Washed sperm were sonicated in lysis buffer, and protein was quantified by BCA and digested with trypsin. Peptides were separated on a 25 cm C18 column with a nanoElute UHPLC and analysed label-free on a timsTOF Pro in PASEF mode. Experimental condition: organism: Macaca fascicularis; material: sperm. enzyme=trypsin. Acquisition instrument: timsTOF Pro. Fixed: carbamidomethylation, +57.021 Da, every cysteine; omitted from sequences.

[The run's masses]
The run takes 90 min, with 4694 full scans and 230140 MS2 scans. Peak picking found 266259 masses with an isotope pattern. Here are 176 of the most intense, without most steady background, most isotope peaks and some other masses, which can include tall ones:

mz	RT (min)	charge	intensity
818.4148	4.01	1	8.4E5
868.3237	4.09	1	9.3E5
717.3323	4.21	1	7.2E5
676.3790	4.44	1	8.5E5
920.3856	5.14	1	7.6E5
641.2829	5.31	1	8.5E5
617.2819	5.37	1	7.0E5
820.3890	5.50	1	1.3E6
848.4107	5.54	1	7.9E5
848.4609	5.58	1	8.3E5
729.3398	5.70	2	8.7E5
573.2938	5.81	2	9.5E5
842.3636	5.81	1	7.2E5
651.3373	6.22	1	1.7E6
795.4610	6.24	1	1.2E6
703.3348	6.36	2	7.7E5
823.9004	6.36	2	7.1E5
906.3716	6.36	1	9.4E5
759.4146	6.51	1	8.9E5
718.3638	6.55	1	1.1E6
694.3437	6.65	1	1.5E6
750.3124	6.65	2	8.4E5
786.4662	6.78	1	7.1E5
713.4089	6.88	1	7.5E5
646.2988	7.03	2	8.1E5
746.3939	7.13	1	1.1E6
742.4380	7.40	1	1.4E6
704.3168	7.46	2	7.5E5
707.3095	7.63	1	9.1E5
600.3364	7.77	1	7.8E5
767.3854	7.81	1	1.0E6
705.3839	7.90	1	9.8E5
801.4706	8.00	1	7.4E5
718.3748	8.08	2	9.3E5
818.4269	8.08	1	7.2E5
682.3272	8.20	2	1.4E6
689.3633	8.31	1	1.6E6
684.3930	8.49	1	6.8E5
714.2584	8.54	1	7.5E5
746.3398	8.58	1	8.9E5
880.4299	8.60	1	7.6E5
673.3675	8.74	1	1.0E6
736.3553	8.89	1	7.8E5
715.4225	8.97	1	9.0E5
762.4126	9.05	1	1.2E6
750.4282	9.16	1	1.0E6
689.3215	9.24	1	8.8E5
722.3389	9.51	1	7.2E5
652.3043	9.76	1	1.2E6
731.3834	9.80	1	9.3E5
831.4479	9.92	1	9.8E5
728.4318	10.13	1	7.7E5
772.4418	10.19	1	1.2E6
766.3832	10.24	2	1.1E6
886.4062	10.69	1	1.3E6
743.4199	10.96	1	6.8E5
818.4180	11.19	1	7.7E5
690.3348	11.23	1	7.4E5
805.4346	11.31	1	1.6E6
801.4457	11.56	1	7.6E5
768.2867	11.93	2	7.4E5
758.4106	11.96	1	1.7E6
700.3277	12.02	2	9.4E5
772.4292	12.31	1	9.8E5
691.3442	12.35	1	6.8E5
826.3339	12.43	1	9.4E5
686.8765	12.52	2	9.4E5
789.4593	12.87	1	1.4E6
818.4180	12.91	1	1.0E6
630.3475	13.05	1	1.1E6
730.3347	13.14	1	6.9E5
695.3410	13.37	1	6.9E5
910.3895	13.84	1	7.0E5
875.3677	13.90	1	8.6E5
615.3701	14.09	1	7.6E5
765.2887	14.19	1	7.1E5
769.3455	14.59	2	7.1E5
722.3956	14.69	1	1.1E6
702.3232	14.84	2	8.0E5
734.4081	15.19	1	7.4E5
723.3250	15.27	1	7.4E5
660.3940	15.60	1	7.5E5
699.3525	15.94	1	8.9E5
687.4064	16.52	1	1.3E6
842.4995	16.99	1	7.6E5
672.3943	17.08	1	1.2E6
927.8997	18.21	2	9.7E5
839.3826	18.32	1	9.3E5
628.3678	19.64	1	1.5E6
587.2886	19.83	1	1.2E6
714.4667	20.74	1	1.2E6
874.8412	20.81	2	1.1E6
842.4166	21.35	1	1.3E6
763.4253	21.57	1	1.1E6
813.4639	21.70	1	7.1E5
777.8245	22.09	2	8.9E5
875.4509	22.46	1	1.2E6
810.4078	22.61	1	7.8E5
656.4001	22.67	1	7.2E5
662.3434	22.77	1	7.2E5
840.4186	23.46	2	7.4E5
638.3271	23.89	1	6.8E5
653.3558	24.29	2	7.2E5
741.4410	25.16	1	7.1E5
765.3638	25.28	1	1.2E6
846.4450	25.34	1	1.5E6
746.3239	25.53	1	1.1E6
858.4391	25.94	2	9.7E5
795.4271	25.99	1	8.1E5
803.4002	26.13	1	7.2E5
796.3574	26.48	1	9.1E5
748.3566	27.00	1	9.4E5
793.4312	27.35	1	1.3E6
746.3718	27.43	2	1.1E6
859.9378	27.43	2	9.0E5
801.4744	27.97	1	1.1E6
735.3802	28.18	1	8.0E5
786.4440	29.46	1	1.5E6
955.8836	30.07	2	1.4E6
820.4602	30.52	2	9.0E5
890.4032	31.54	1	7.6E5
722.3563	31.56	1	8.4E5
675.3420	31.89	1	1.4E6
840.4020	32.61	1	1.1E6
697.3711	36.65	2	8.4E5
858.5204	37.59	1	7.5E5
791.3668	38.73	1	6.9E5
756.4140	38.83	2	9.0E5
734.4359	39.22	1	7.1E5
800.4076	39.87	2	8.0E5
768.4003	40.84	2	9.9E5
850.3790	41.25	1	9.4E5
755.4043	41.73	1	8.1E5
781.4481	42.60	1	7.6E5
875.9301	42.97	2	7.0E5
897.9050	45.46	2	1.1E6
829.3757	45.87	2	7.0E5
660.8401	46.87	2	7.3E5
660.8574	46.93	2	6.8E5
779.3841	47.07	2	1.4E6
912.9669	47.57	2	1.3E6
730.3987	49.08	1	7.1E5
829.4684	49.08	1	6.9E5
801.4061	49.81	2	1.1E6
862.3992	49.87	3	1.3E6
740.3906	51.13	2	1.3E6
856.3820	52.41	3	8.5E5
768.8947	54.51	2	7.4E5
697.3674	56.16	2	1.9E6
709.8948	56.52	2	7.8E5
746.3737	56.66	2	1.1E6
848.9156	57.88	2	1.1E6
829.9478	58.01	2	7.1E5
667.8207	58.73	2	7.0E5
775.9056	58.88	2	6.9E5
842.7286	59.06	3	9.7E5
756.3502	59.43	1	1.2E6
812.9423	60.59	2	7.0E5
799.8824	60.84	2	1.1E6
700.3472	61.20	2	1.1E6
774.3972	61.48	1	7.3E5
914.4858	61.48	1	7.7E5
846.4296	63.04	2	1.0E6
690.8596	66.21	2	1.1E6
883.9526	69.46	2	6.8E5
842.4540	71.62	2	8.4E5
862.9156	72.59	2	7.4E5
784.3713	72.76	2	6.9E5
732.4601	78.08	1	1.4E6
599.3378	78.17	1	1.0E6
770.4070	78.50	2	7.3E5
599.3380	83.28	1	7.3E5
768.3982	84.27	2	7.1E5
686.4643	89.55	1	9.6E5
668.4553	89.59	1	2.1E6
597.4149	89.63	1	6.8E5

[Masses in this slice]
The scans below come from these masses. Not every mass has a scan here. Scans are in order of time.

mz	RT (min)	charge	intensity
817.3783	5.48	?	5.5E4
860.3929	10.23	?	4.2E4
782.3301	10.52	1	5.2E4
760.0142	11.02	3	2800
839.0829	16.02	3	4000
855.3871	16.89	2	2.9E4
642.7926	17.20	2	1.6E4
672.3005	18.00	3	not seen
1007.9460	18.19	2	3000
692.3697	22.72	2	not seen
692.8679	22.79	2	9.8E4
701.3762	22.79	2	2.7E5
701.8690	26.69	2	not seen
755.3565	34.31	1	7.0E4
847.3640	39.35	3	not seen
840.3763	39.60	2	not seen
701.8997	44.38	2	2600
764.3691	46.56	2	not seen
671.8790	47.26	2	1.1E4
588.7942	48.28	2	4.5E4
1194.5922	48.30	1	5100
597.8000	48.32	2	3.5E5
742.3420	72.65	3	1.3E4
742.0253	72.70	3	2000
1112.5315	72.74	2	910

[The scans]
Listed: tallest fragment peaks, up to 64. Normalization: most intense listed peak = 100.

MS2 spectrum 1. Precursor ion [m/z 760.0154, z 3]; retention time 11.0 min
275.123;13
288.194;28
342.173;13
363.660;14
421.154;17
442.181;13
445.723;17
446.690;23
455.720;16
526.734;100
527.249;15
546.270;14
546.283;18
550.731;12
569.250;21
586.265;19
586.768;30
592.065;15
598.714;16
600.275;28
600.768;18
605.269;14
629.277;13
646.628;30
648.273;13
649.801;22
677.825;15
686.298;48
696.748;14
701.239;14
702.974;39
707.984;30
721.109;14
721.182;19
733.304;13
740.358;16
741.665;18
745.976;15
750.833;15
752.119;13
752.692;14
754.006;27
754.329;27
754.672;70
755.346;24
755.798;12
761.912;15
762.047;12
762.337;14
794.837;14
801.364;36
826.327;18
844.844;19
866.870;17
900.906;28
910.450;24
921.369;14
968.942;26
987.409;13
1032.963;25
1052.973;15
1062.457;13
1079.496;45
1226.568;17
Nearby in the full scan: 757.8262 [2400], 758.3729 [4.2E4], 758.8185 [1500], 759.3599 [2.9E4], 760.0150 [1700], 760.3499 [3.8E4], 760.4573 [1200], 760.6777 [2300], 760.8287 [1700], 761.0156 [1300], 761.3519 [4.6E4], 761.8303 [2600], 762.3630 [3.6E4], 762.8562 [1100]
Fragment ions: 342.173 is b4, 445.723 is y7-H2O++, 526.734 is b10++, 546.283 is y4, 600.275 is b11++, 605.269 is y10-NH3++, 707.984 is y18+++, 754.006 is parent-H2O+++, 754.329 is parent-NH3+++, 801.364 is b8, 866.870 is b16++, 968.942 is y16++, 987.409 is b18-NH3++, 1032.963 is y17++, 1052.973 is y18-NH3++, 1062.457 is y9-NH3, 1079.496 is y9, 1226.568 is y10
Peptide call: GVGQHHNAHNFGNQSFEELR 65%

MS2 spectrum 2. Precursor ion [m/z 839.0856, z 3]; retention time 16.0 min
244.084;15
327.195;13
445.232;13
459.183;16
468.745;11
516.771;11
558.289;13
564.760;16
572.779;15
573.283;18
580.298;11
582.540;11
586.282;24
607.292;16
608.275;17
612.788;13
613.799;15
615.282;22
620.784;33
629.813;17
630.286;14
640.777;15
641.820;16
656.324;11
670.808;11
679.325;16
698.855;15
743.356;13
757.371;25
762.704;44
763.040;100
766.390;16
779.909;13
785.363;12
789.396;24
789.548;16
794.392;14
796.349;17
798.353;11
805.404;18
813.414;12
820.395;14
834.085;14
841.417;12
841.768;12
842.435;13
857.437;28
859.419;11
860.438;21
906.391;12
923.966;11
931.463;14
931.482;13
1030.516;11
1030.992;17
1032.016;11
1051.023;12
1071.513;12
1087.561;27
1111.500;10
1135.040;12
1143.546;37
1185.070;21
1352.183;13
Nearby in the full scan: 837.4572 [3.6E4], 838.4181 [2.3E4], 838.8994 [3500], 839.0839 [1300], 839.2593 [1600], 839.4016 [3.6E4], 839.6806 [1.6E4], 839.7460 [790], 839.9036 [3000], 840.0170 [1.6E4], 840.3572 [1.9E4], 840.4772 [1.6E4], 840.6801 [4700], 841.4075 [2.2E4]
Fragment ions: 327.195 is b3, 586.282 is b12++, 620.784 is b13-H2O++, 670.808 is b14-NH3++, 679.325 is b14++, 743.356 is b16++, 757.371 is y17-NH3++, 762.704 is y25+++, 763.040 is y25+++ M+1, 789.396 is y8, 794.392 is y18++, 805.404 is y26+++, 842.435 is y9-H2O, 857.437 is b8, 860.438 is y9, 931.482 is y10, 1030.992 is y23++, 1087.561 is y12, 1135.040 is y25-NH3++, 1143.546 is y25++, 1185.070 is b26++
Peptide call: TKPQDTVSAGGESVAGVAATSGKPGDK 90%

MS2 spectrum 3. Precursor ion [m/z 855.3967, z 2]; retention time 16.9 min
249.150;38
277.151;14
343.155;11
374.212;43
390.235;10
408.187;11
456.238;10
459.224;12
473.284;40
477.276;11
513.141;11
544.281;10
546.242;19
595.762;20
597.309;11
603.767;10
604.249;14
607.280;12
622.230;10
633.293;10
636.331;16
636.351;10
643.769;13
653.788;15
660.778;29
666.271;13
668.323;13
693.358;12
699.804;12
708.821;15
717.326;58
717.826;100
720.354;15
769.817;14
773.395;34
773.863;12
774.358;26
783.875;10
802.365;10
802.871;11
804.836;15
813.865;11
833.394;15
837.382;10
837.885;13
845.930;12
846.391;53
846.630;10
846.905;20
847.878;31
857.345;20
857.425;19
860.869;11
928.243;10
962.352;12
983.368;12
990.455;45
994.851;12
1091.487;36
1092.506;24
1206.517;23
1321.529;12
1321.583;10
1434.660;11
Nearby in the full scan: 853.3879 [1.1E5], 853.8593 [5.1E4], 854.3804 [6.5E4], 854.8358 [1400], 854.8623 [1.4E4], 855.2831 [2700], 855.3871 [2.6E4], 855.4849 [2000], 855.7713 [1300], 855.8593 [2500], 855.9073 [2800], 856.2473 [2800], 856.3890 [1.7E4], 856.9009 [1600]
Fragment ions: 277.151 is b2, 343.155 is int(LND), 374.212 is y4, 390.235 is b3, 456.238 is int(ILND), 473.284 is y5, 546.242 is y10++, 603.767 is y11++, 636.351 is y6, 660.778 is y12++, 708.821 is y13-NH3++, 717.326 is y13++, 717.826 is y13++ M+1, 720.354 is b6, 773.395 is y7, 773.863 is y14++, 846.391 is parent-H2O++, 846.905 is parent-NH3++, 990.455 is y9, 1091.487 is y10, 1206.517 is y11
Peptide call: YILNDTGCHYVGAAR 99%

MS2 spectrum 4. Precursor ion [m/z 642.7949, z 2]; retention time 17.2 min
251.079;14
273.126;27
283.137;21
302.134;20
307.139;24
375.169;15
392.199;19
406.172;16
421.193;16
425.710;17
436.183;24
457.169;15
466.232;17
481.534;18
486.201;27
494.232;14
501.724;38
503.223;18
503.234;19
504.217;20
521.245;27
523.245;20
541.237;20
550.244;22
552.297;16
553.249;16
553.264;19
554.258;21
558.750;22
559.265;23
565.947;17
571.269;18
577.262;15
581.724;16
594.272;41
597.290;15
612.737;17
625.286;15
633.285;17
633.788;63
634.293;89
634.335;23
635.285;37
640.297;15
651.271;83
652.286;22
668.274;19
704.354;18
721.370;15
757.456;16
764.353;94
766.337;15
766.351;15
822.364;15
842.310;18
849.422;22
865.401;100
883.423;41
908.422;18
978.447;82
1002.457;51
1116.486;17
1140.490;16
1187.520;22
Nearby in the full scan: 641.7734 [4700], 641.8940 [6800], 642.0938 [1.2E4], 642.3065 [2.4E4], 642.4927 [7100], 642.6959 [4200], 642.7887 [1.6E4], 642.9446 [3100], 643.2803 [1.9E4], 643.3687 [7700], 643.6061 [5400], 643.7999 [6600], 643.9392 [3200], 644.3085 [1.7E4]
Fragment ions: 283.137 is b3, 307.139 is y2, 436.183 is y3, 501.724 is y8++, 503.234 is b5-H2O, 504.217 is b5-NH3, 521.245 is b5, 550.244 is y9-NH3++, 558.750 is y9++, 594.272 is y10++, 633.788 is parent-H2O++, 634.293 is parent-NH3++, 634.335 is b6, 651.271 is y5, 721.370 is b7, 764.353 is y6, 849.422 is b8, 865.401 is y7, 978.447 is b9, 1002.457 is y8, 1116.486 is y9, 1187.520 is y10
Peptide call: PANHTISQECK 99%

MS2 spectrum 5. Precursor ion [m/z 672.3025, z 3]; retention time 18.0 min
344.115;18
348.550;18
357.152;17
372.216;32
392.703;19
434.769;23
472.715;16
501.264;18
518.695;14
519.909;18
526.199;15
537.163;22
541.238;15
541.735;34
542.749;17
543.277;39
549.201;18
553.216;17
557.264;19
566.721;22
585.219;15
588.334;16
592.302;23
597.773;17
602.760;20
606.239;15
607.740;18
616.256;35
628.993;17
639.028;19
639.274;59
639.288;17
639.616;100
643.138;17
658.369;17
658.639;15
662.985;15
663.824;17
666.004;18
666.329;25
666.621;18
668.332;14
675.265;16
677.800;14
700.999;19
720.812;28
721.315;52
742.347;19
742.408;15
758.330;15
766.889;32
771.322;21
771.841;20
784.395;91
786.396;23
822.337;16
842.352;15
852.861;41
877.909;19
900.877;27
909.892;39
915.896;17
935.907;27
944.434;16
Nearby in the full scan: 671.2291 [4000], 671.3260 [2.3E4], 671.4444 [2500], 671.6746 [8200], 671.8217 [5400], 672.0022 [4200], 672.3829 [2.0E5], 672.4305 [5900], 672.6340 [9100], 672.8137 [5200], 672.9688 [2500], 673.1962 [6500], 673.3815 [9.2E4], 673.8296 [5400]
Fragment ions: 372.216 is y3, 392.703 is y6++, 472.715 is y7++, 501.264 is y4, 541.238 is y8++, 557.264 is b5-H2O, 607.740 is b11-NH3++, 616.256 is b11++, 666.621 is parent-NH3+++, 720.812 is y12++, 784.395 is y6, 822.337 is b14++, 852.861 is y14++, 900.877 is y15-H2O++, 909.892 is y15++, 944.434 is y7
Peptide call: VPNYTSGSQHCPWEPQK 99%

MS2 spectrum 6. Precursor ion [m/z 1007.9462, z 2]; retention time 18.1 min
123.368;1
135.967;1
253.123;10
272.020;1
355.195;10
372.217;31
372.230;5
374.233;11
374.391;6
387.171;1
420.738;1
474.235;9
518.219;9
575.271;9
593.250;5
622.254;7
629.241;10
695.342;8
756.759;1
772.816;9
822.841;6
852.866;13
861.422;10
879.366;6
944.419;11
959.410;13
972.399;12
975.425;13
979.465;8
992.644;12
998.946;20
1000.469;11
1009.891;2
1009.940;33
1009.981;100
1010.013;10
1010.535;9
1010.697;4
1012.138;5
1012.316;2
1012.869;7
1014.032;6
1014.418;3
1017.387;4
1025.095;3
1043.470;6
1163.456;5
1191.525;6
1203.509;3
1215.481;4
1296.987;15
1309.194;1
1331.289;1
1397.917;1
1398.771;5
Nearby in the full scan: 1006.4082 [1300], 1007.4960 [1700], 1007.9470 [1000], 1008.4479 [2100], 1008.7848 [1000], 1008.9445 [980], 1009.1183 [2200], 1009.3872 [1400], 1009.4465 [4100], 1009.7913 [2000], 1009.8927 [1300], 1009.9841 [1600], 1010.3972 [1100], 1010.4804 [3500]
Fragment ions: 355.195 is y3-NH3, 372.230 is y3, 474.235 is b4, 575.271 is b5, 852.866 is y14++, 944.419 is y7, 998.946 is parent-H2O++, 1191.525 is y9-H2O
Peptide call: VPNYTSGSQHCPWEPQK 90%

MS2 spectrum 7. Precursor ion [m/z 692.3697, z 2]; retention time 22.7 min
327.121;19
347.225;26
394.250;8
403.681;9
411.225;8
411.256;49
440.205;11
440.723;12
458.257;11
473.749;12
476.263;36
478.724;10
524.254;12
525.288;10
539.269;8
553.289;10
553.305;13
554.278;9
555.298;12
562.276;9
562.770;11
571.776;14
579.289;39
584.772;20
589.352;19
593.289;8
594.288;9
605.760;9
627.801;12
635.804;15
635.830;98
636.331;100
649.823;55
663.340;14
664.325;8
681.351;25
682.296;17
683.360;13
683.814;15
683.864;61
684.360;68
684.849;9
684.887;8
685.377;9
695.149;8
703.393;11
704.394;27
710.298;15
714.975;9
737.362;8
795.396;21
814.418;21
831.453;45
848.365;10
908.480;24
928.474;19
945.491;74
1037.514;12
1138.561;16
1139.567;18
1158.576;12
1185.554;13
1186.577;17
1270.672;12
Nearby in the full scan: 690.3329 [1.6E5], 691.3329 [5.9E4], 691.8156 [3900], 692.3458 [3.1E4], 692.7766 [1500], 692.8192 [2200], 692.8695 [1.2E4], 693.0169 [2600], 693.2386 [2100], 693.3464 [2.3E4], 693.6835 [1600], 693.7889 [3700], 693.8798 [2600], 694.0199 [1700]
Fragment ions: 347.225 is y3, 458.257 is y4-H2O, 476.263 is y4, 553.305 is b5, 579.289 is y10++, 589.352 is y5, 635.830 is y11++, 636.331 is y11++ M+1, 663.340 is b6-H2O, 664.325 is b6-NH3, 681.351 is b6, 683.360 is parent-H2O++, 683.864 is parent-NH3++, 684.360 is parent-NH3++ M+1, 685.377 is y6-H2O, 703.393 is y6, 795.396 is b7, 814.418 is y7-NH3, 831.453 is y7, 908.480 is b8, 928.474 is y8-NH3, 945.491 is y8, 1037.514 is b9, 1138.561 is b10, 1139.567 is y10-H2O, 1270.672 is y11
Peptide call: LLT(-h2o)ENQNLETVK 60% or LLTE(-h2o)NQNLETVK 30%

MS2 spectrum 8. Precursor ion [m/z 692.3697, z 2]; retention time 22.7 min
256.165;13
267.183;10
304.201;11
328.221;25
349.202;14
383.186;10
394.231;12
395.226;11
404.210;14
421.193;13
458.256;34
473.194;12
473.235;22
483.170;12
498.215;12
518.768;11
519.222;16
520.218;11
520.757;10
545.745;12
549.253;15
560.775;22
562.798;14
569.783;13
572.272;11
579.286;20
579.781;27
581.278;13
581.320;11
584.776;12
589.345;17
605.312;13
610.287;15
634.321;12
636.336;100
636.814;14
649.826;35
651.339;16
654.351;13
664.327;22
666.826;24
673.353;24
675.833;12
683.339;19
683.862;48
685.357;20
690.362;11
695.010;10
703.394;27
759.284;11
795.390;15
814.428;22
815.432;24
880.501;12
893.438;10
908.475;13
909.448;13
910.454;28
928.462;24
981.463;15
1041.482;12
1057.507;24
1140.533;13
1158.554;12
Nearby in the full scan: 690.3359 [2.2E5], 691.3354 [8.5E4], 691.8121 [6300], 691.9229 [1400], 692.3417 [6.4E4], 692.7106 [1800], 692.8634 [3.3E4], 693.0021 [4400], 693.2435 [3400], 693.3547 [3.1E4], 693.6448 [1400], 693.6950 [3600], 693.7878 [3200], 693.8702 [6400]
Fragment ions: 458.256 is y4-H2O, 579.286 is y10++, 589.345 is y5, 664.327 is b6-NH3, 683.862 is parent-NH3++, 703.394 is y6, 795.390 is b7, 814.428 is y7-NH3, 908.475 is b8, 928.462 is y8-NH3, 1057.507 is y9-NH3, 1140.533 is y10-NH3
Peptide call: LLT(-h2o)ENQNLETVK 25% or LLTE(-h2o)NQNLETVK 15%

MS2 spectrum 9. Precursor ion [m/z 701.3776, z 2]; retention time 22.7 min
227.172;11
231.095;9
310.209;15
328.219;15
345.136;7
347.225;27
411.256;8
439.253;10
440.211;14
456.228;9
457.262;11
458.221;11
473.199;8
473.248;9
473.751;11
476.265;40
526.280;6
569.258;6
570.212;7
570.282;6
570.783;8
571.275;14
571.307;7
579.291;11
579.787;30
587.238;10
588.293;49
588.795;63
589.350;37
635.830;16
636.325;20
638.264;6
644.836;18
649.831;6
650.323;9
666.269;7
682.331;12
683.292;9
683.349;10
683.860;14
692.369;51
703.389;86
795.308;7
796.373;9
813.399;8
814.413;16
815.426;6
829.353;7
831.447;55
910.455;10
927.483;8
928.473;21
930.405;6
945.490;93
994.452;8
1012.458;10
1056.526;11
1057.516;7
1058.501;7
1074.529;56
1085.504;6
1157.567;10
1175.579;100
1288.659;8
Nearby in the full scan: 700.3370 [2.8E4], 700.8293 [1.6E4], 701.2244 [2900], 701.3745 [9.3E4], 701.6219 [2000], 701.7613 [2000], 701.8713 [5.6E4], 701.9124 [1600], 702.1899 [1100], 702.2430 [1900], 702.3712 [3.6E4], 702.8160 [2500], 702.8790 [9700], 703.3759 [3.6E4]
Fragment ions: 227.172 is b2, 231.095 is int(TE), 310.209 is b3-H2O, 328.219 is b3, 345.136 is int(TEN), 347.225 is y3, 439.253 is b4-H2O, 457.262 is b4, 458.221 is int(LTEN), 473.248 is y8++, 473.751 is y8++ M+1, 476.265 is y4, 571.307 is b5, 579.291 is y10-H2O++, 588.293 is y10++, 588.795 is y10++ M+1, 589.350 is y5, 635.830 is y11-H2O++, 636.325 is y11-NH3++, 644.836 is y11++, 682.331 is b6-NH3, 692.369 is parent-H2O++, 703.389 is y6, 796.373 is b7-NH3, 813.399 is b7, 814.413 is y7-NH3, 831.447 is y7, 927.483 is y8-H2O, 945.490 is y8, 1056.526 is y9-H2O, 1074.529 is y9, 1157.567 is y10-H2O, 1175.579 is y10, 1288.659 is y11
Peptide call: LLTENQNLETVK 99%

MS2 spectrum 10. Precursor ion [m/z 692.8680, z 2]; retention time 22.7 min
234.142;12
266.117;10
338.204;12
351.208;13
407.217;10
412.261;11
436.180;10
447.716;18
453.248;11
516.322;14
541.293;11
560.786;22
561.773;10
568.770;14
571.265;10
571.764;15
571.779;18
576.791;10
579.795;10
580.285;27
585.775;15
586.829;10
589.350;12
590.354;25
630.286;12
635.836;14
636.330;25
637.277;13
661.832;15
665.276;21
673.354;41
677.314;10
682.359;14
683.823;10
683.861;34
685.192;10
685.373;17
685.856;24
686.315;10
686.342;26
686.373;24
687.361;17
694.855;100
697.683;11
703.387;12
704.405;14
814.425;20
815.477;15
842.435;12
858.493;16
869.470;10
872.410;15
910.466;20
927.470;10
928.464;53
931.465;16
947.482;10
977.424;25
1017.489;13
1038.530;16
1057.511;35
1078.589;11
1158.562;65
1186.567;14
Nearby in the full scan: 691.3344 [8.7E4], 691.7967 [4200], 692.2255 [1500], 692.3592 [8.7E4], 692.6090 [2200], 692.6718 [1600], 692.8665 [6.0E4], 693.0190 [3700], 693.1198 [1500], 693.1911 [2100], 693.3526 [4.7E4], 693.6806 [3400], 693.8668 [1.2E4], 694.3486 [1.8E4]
Fragment ions: 571.265 is y10-NH3++, 579.795 is y10++, 589.350 is y5, 636.330 is y11++, 683.861 is parent-H2O++, 686.373 is y6, 814.425 is y7, 910.466 is y8-H2O, 928.464 is y8, 1038.530 is b9, 1057.511 is y9, 1158.562 is y10
Peptide call: LLTENQN(-nh3)LETVK 40% or LLTENQ(-nh3)NLETVK 20% or LLTEN(-nh3)QNLETVK 15%

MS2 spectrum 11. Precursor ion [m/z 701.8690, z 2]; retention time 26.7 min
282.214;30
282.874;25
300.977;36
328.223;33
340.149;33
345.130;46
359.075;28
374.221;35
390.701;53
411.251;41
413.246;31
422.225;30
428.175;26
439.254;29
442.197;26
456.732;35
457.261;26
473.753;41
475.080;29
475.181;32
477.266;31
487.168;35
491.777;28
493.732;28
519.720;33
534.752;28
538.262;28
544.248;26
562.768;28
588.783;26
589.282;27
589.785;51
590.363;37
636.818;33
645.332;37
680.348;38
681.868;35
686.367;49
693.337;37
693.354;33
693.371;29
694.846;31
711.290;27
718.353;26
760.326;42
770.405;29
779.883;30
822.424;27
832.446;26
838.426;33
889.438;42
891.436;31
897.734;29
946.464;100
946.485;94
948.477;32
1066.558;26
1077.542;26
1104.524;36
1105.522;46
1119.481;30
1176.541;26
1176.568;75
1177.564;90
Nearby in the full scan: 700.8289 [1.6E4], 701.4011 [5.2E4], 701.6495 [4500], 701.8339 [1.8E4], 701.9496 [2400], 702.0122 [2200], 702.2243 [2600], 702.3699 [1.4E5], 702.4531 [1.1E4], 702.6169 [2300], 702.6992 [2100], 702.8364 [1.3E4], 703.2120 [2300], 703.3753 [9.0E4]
Fragment ions: 328.223 is b3, 439.254 is b4-H2O, 457.261 is b4, 473.753 is y8++, 538.262 is y9++, 588.783 is y10++, 589.282 is y10++ M+1, 636.818 is y11-NH3++, 645.332 is y11++, 686.367 is y6-NH3, 693.354 is parent-NH3++, 832.446 is y7, 946.485 is y8, 1176.568 is y10, 1177.564 is y10 M+1
Peptide call: LLTENQ(deam)NLETVK 25% or LLTENQN(deam)LETVK 25% or LLTEN(deam)QNLETVK 5%

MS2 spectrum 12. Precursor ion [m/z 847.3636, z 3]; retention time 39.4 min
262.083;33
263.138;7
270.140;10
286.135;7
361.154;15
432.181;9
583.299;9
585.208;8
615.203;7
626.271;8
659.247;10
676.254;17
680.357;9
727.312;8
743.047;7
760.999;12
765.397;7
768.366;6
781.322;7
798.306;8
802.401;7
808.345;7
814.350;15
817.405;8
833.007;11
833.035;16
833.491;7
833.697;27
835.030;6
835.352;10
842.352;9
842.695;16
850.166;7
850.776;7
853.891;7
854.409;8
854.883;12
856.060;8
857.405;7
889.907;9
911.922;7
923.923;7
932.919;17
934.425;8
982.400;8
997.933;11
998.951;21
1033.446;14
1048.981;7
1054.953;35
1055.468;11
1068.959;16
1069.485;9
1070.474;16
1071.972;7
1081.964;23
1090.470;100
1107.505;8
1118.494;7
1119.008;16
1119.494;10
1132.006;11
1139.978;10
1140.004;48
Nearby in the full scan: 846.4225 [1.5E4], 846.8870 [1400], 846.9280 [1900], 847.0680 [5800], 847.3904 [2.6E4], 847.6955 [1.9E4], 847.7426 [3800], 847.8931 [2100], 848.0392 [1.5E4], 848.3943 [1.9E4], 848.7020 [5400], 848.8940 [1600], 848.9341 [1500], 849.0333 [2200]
Fragment ions: 262.083 is b2, 286.135 is int(VAD), 361.154 is b3, 676.254 is b6, 680.357 is y6, 727.312 is y19+++, 817.405 is y7, 853.891 is y14++, 923.923 is y16-H2O++, 932.919 is y16++, 1054.953 is y18++, 1081.964 is y19-NH3++, 1090.470 is y19++, 1139.978 is b20++, 1140.004 is y20++
Peptide call: TCVADESAENCDK(carb)SLHTLFGDK 25%

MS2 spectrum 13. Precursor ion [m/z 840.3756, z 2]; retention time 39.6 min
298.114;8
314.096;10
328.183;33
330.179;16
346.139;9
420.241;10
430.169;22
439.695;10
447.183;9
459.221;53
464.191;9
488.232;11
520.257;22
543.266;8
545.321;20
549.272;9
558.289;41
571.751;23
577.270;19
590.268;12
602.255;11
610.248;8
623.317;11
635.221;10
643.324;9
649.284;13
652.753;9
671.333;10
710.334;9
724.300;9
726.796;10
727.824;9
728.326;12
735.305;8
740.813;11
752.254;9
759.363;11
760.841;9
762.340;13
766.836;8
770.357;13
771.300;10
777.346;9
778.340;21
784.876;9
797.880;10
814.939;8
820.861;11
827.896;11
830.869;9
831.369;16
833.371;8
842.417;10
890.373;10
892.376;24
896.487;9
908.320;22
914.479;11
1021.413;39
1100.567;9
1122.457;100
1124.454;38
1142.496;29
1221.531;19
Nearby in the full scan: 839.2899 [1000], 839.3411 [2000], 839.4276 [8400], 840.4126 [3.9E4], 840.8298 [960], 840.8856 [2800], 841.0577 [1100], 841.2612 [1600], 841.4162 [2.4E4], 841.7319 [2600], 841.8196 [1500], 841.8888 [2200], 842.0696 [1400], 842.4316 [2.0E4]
Fragment ions: 328.183 is b3, 346.139 is int(DMV), 447.183 is int(DMVT), 459.221 is b4, 558.289 is b5, 602.255 is y10-H2O++, 649.284 is y5, 777.346 is y6, 831.369 is parent-H2O++, 892.376 is y7, 1021.413 is y8, 1122.457 is y9, 1142.496 is b10-H2O, 1221.531 is y10
Peptide call: VLDMVTEDQEDMVR 99%

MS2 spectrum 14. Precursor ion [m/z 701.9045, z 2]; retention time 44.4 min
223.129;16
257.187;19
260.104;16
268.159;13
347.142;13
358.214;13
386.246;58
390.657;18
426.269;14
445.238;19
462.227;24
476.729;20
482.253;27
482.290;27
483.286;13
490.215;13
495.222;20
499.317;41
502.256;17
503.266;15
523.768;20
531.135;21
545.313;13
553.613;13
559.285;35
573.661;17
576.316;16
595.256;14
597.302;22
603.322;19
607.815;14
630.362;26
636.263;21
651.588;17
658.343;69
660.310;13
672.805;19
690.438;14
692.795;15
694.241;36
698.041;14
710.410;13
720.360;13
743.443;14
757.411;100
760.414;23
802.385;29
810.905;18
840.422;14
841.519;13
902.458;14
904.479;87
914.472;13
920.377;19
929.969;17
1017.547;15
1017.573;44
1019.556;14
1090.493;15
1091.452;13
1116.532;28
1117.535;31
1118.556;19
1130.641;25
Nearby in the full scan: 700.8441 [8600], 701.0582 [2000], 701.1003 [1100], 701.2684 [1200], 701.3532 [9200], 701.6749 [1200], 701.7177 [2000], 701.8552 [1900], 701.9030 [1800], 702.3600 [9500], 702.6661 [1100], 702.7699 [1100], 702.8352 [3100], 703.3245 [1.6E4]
Fragment ions: 445.238 is y5, 482.290 is b4-NH3, 499.317 is b4, 502.256 is y6, 559.285 is y7, 658.343 is y8, 757.411 is y9, 904.479 is y10, 1017.573 is y11, 1130.641 is y12
Peptide call: TK(carb)IIFVVGGPGSGK 85%

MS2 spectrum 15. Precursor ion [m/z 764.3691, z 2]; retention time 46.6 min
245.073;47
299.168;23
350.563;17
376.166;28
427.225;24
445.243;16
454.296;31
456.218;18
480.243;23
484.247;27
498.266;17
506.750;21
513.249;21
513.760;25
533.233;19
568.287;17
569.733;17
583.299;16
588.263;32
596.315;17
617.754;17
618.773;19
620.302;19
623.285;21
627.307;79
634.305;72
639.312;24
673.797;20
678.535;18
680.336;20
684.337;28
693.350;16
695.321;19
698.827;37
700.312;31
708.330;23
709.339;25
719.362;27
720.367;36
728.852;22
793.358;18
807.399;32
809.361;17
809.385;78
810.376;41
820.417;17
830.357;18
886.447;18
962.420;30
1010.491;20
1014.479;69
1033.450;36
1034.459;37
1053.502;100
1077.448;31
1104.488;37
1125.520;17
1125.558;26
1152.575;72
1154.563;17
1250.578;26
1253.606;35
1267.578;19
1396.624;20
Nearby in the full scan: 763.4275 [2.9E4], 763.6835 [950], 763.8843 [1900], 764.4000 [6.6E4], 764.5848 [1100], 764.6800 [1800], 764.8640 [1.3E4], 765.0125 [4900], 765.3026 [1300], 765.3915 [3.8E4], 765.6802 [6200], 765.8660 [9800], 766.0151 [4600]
Fragment ions: 376.166 is y3, 445.243 is int(TPFV), 568.287 is b12-NH3++, 588.263 is int(PFVDE), 634.305 is b13++, 684.337 is y13-H2O++, 693.350 is y13++, 698.827 is b14++, 708.330 is b8, 719.362 is y6, 728.852 is y14++, 809.385 is b9, 820.417 is y7, 1014.479 is y9, 1053.502 is b11, 1152.575 is b12, 1250.578 is b13-NH3, 1267.578 is b13, 1396.624 is b14
Peptide call: AASGNLGHTPFVDEL 99%

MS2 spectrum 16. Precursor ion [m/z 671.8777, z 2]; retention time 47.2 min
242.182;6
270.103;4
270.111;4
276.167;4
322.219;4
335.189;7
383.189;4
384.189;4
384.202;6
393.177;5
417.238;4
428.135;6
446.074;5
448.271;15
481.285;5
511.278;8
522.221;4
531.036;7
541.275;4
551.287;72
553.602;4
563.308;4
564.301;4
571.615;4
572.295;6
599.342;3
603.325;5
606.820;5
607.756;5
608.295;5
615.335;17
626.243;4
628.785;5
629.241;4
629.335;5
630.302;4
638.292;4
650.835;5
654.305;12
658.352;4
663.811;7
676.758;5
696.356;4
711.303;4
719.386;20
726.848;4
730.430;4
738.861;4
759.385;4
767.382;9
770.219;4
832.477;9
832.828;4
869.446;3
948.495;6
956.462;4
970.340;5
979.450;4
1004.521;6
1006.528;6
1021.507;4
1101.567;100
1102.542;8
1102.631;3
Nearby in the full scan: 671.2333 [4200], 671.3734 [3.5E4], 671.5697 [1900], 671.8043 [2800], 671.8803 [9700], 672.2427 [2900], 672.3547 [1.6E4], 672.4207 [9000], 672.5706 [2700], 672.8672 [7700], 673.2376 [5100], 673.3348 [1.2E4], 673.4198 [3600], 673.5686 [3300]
Fragment ions: 242.182 is b2, 270.103 is int(PGD), 335.189 is y3, 383.189 is int(PGDL), 448.271 is y4, 511.278 is b5, 551.287 is y11++, 606.820 is y12-NH3++, 615.335 is y12++, 719.386 is y7, 832.477 is y8, 1004.521 is y10, 1101.567 is y11
Peptide call: IKPGDLGVDLTSK 99%

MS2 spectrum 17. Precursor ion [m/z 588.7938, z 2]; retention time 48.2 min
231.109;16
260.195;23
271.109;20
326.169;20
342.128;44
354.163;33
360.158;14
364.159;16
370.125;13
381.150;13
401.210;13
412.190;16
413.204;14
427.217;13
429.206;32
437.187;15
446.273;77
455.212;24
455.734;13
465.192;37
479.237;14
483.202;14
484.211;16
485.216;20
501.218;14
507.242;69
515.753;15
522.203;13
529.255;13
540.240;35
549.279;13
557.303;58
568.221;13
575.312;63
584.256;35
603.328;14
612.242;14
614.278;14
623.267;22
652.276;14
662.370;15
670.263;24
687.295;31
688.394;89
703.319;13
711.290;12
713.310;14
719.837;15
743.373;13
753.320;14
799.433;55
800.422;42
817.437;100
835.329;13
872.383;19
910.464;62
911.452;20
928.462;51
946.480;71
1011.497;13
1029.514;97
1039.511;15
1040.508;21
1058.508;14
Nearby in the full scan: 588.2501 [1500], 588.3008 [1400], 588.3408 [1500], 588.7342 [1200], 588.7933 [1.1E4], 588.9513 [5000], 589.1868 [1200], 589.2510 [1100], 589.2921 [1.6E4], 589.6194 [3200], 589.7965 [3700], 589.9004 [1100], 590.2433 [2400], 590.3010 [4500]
Fragment ions: 231.109 is b2, 260.195 is y2, 342.128 is int(T(-h2o)EE), 360.158 is b3, 429.206 is int(IEW), 446.273 is y3, 455.212 is int(T(-h2o)EEI), 557.303 is y4-H2O, 575.312 is y4, 688.394 is y5, 713.310 is b6-H2O, 799.433 is y6-H2O, 800.422 is y6-NH3, 817.437 is y6, 928.462 is y7-H2O, 946.480 is y7, 1011.497 is y8-H2O, 1029.514 is y8
Peptide call: FT(-h2o)EEIEWLK 75% or FTE(-h2o)EIEWLK 10%

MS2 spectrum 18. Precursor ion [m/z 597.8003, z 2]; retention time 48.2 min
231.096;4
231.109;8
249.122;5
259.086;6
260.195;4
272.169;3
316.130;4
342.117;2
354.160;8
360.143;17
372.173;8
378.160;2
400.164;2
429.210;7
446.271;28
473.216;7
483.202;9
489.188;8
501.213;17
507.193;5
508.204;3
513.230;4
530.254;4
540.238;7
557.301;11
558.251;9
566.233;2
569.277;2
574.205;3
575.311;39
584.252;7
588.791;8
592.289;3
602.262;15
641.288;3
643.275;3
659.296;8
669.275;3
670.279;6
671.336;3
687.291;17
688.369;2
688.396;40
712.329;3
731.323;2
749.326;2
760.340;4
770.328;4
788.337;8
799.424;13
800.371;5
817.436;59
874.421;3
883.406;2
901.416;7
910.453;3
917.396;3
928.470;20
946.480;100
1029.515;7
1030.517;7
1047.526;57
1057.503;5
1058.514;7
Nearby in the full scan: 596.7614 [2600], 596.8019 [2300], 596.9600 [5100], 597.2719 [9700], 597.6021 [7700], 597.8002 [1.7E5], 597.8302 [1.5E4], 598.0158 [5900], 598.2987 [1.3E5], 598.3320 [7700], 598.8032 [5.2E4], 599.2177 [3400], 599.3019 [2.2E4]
Fragment ions: 231.096 is int(TE), 231.109 is b2-H2O, 249.122 is b2, 260.195 is y2, 354.160 is int(EEI-H2O), 372.173 is int(EEI), 378.160 is b3, 429.210 is int(IEW), 446.271 is y3, 473.216 is int(TEEI), 489.188 is b4-H2O, 501.213 is int(EEIE), 557.301 is y4-H2O, 558.251 is int(EIEW), 575.311 is y4, 588.791 is parent-H2O++, 688.396 is y5, 731.323 is b6-H2O, 749.326 is b6, 799.424 is y6-H2O, 817.436 is y6, 917.396 is b7-H2O, 928.470 is y7-H2O, 946.480 is y7, 1029.515 is y8-H2O, 1030.517 is y8-H2O M+1, 1047.526 is y8
Peptide call: FTEEIEWLK 99%

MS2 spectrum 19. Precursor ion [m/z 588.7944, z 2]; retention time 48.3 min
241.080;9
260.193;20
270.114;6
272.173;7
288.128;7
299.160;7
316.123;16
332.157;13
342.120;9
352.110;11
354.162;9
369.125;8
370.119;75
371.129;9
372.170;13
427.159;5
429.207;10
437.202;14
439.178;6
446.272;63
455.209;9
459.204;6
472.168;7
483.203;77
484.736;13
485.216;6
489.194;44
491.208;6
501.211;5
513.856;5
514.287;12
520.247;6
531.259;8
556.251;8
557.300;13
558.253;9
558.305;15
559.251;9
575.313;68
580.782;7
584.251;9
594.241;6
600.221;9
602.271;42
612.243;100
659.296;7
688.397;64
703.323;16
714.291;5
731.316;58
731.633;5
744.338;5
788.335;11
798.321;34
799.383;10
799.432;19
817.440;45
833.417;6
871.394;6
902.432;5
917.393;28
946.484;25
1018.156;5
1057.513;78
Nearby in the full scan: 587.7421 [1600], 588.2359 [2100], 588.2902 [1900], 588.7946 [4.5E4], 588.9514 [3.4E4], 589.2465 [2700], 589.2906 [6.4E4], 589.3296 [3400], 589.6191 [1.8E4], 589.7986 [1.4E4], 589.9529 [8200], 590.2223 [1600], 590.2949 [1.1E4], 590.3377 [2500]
Relative to scan 18, the neutral mass is about 18.01 Da lighter. The peaks in common include that scan's y2, y3, y4, y5, y6 and y7. Moved by the same mass: that scan's b6 to 731.316.
Fragment ions: 260.193 is y2, 316.123 is int(EW), 332.157 is a3, 354.162 is int(EEI-H2O), 372.170 is int(EEI), 429.207 is int(IEW), 446.272 is y3, 455.209 is int(T(-h2o)EEI), 489.194 is b4, 501.211 is int(EEIE), 557.300 is y4-H2O, 558.253 is int(EIEW), 575.313 is y4, 602.271 is b5, 688.397 is y5, 703.323 is a6, 731.316 is b6, 799.432 is y6-H2O, 817.440 is y6, 917.393 is b7, 946.484 is y7
Peptide call: FT(-h2o)EEIEWLK 85%

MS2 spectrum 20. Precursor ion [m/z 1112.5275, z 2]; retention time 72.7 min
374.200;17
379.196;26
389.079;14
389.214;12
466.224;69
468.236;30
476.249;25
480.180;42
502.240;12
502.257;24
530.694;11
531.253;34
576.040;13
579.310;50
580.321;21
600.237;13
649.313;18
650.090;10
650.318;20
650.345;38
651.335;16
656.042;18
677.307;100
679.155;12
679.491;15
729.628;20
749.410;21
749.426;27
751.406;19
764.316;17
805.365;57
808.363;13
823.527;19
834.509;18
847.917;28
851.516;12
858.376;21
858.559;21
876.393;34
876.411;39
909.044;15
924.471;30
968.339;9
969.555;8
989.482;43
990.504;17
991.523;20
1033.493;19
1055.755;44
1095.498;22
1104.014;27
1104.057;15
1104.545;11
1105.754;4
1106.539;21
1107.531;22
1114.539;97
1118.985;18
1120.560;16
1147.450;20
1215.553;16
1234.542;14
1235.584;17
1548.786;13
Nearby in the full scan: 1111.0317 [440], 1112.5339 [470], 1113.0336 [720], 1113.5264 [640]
Fragment ions: 379.196 is y3, 389.214 is int(IFQ), 466.224 is y4, 579.310 is y5, 649.313 is a6, 650.345 is y6, 677.307 is b6, 749.426 is y7, 805.365 is b7, 847.917 is y15++, 858.376 is b8-H2O, 876.411 is b8, 989.482 is b9, 991.523 is y9, 1033.493 is y18++, 1104.014 is parent-NH3++, 1106.539 is y10, 1215.553 is b11-H2O, 1235.584 is y11
Peptide call: GTEEIFQALEDNQVALSTMK 99%

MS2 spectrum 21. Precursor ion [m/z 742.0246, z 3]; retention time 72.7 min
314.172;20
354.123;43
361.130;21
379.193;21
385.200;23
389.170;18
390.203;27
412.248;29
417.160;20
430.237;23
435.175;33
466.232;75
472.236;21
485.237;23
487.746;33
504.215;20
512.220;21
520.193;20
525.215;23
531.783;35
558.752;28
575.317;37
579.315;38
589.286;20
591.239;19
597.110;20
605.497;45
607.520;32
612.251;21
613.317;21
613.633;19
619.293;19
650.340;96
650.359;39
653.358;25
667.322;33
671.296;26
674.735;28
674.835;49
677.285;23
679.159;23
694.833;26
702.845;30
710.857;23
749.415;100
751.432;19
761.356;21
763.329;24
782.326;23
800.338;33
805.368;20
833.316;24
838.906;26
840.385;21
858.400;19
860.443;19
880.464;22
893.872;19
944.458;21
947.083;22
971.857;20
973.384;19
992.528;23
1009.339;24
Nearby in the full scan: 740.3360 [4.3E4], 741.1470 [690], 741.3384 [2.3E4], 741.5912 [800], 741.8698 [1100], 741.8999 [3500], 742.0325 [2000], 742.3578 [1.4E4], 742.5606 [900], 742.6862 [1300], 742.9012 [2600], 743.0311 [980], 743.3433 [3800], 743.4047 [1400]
The same neutral mass as scan 20, at another charge and at about the same time. The peaks in common include scan 20's b7, y3, y4, y5, y6 and y7.
Fragment ions: 314.172 is int(ALE), 379.193 is y3, 390.203 is int(EIF), 417.160 is b4, 430.237 is y8-H2O++, 466.232 is y4, 487.746 is y9-NH3++, 579.315 is y5, 650.359 is y6, 674.835 is y12++, 749.415 is y7, 805.368 is b7, 838.906 is y15-H2O++, 858.400 is b8-H2O, 860.443 is y8-NH3
Peptide call: GTEEIFQALEDNQVALSTMK 90%

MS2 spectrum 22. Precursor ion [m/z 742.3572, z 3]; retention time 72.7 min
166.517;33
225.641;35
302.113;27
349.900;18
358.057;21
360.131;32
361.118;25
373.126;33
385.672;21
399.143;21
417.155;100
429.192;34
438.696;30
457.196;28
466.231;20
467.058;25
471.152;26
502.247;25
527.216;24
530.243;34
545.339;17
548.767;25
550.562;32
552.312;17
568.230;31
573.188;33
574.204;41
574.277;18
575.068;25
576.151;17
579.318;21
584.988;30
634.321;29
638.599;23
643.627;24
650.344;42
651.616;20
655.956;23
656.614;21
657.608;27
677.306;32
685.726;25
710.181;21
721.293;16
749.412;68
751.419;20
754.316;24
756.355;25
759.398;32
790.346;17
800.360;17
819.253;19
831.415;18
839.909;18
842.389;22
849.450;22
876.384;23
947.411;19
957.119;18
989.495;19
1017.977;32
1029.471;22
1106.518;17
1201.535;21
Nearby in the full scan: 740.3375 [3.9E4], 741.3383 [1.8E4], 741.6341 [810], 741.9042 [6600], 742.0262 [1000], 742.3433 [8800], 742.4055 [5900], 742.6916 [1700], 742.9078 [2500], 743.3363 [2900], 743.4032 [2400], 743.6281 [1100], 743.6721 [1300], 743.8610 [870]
Fragment ions: 399.143 is b4-H2O, 417.155 is b4, 466.231 is y4, 502.247 is a5, 530.243 is b5, 579.318 is y5, 650.344 is y6, 677.306 is b6, 749.412 is y7, 989.495 is b9
Peptide call: GTEEIFQALEDNQVALSTMK via the M+1 peak 85%

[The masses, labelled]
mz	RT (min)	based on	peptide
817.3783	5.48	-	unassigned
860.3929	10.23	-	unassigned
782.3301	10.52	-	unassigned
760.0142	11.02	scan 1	GVGQHHNAHNFGNQSFEELR (uncertain)
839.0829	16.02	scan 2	TKPQDTVSAGGESVAGVAATSGKPGDK
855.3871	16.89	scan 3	YILNDTGCHYVGAAR
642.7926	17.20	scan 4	PANHTISQECK
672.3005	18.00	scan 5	VPNYTSGSQHCPWEPQK
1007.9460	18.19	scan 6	VPNYTSGSQHCPWEPQK
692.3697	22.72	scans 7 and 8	LLT(-h2o)ENQNLETVK (site uncertain)
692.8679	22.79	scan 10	LLTENQN(-nh3)LETVK (only a guess)
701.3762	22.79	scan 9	LLTENQNLETVK
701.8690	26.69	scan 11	LLTENQ(deam)NLETVK (only a guess)
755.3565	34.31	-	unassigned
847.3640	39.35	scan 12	TCVADESAENCDK(carb)SLHTLFGDK (only a guess)
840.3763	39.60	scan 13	VLDMVTEDQEDMVR
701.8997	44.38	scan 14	TK(carb)IIFVVGGPGSGK
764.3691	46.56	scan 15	AASGNLGHTPFVDEL
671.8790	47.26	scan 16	IKPGDLGVDLTSK
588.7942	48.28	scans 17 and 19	FT(-h2o)EEIEWLK
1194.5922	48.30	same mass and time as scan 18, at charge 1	FTEEIEWLK
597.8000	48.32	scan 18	FTEEIEWLK
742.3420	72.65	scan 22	GTEEIFQALEDNQVALSTMK via the M+1 peak
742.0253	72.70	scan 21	GTEEIFQALEDNQVALSTMK
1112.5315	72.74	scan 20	GTEEIFQALEDNQVALSTMK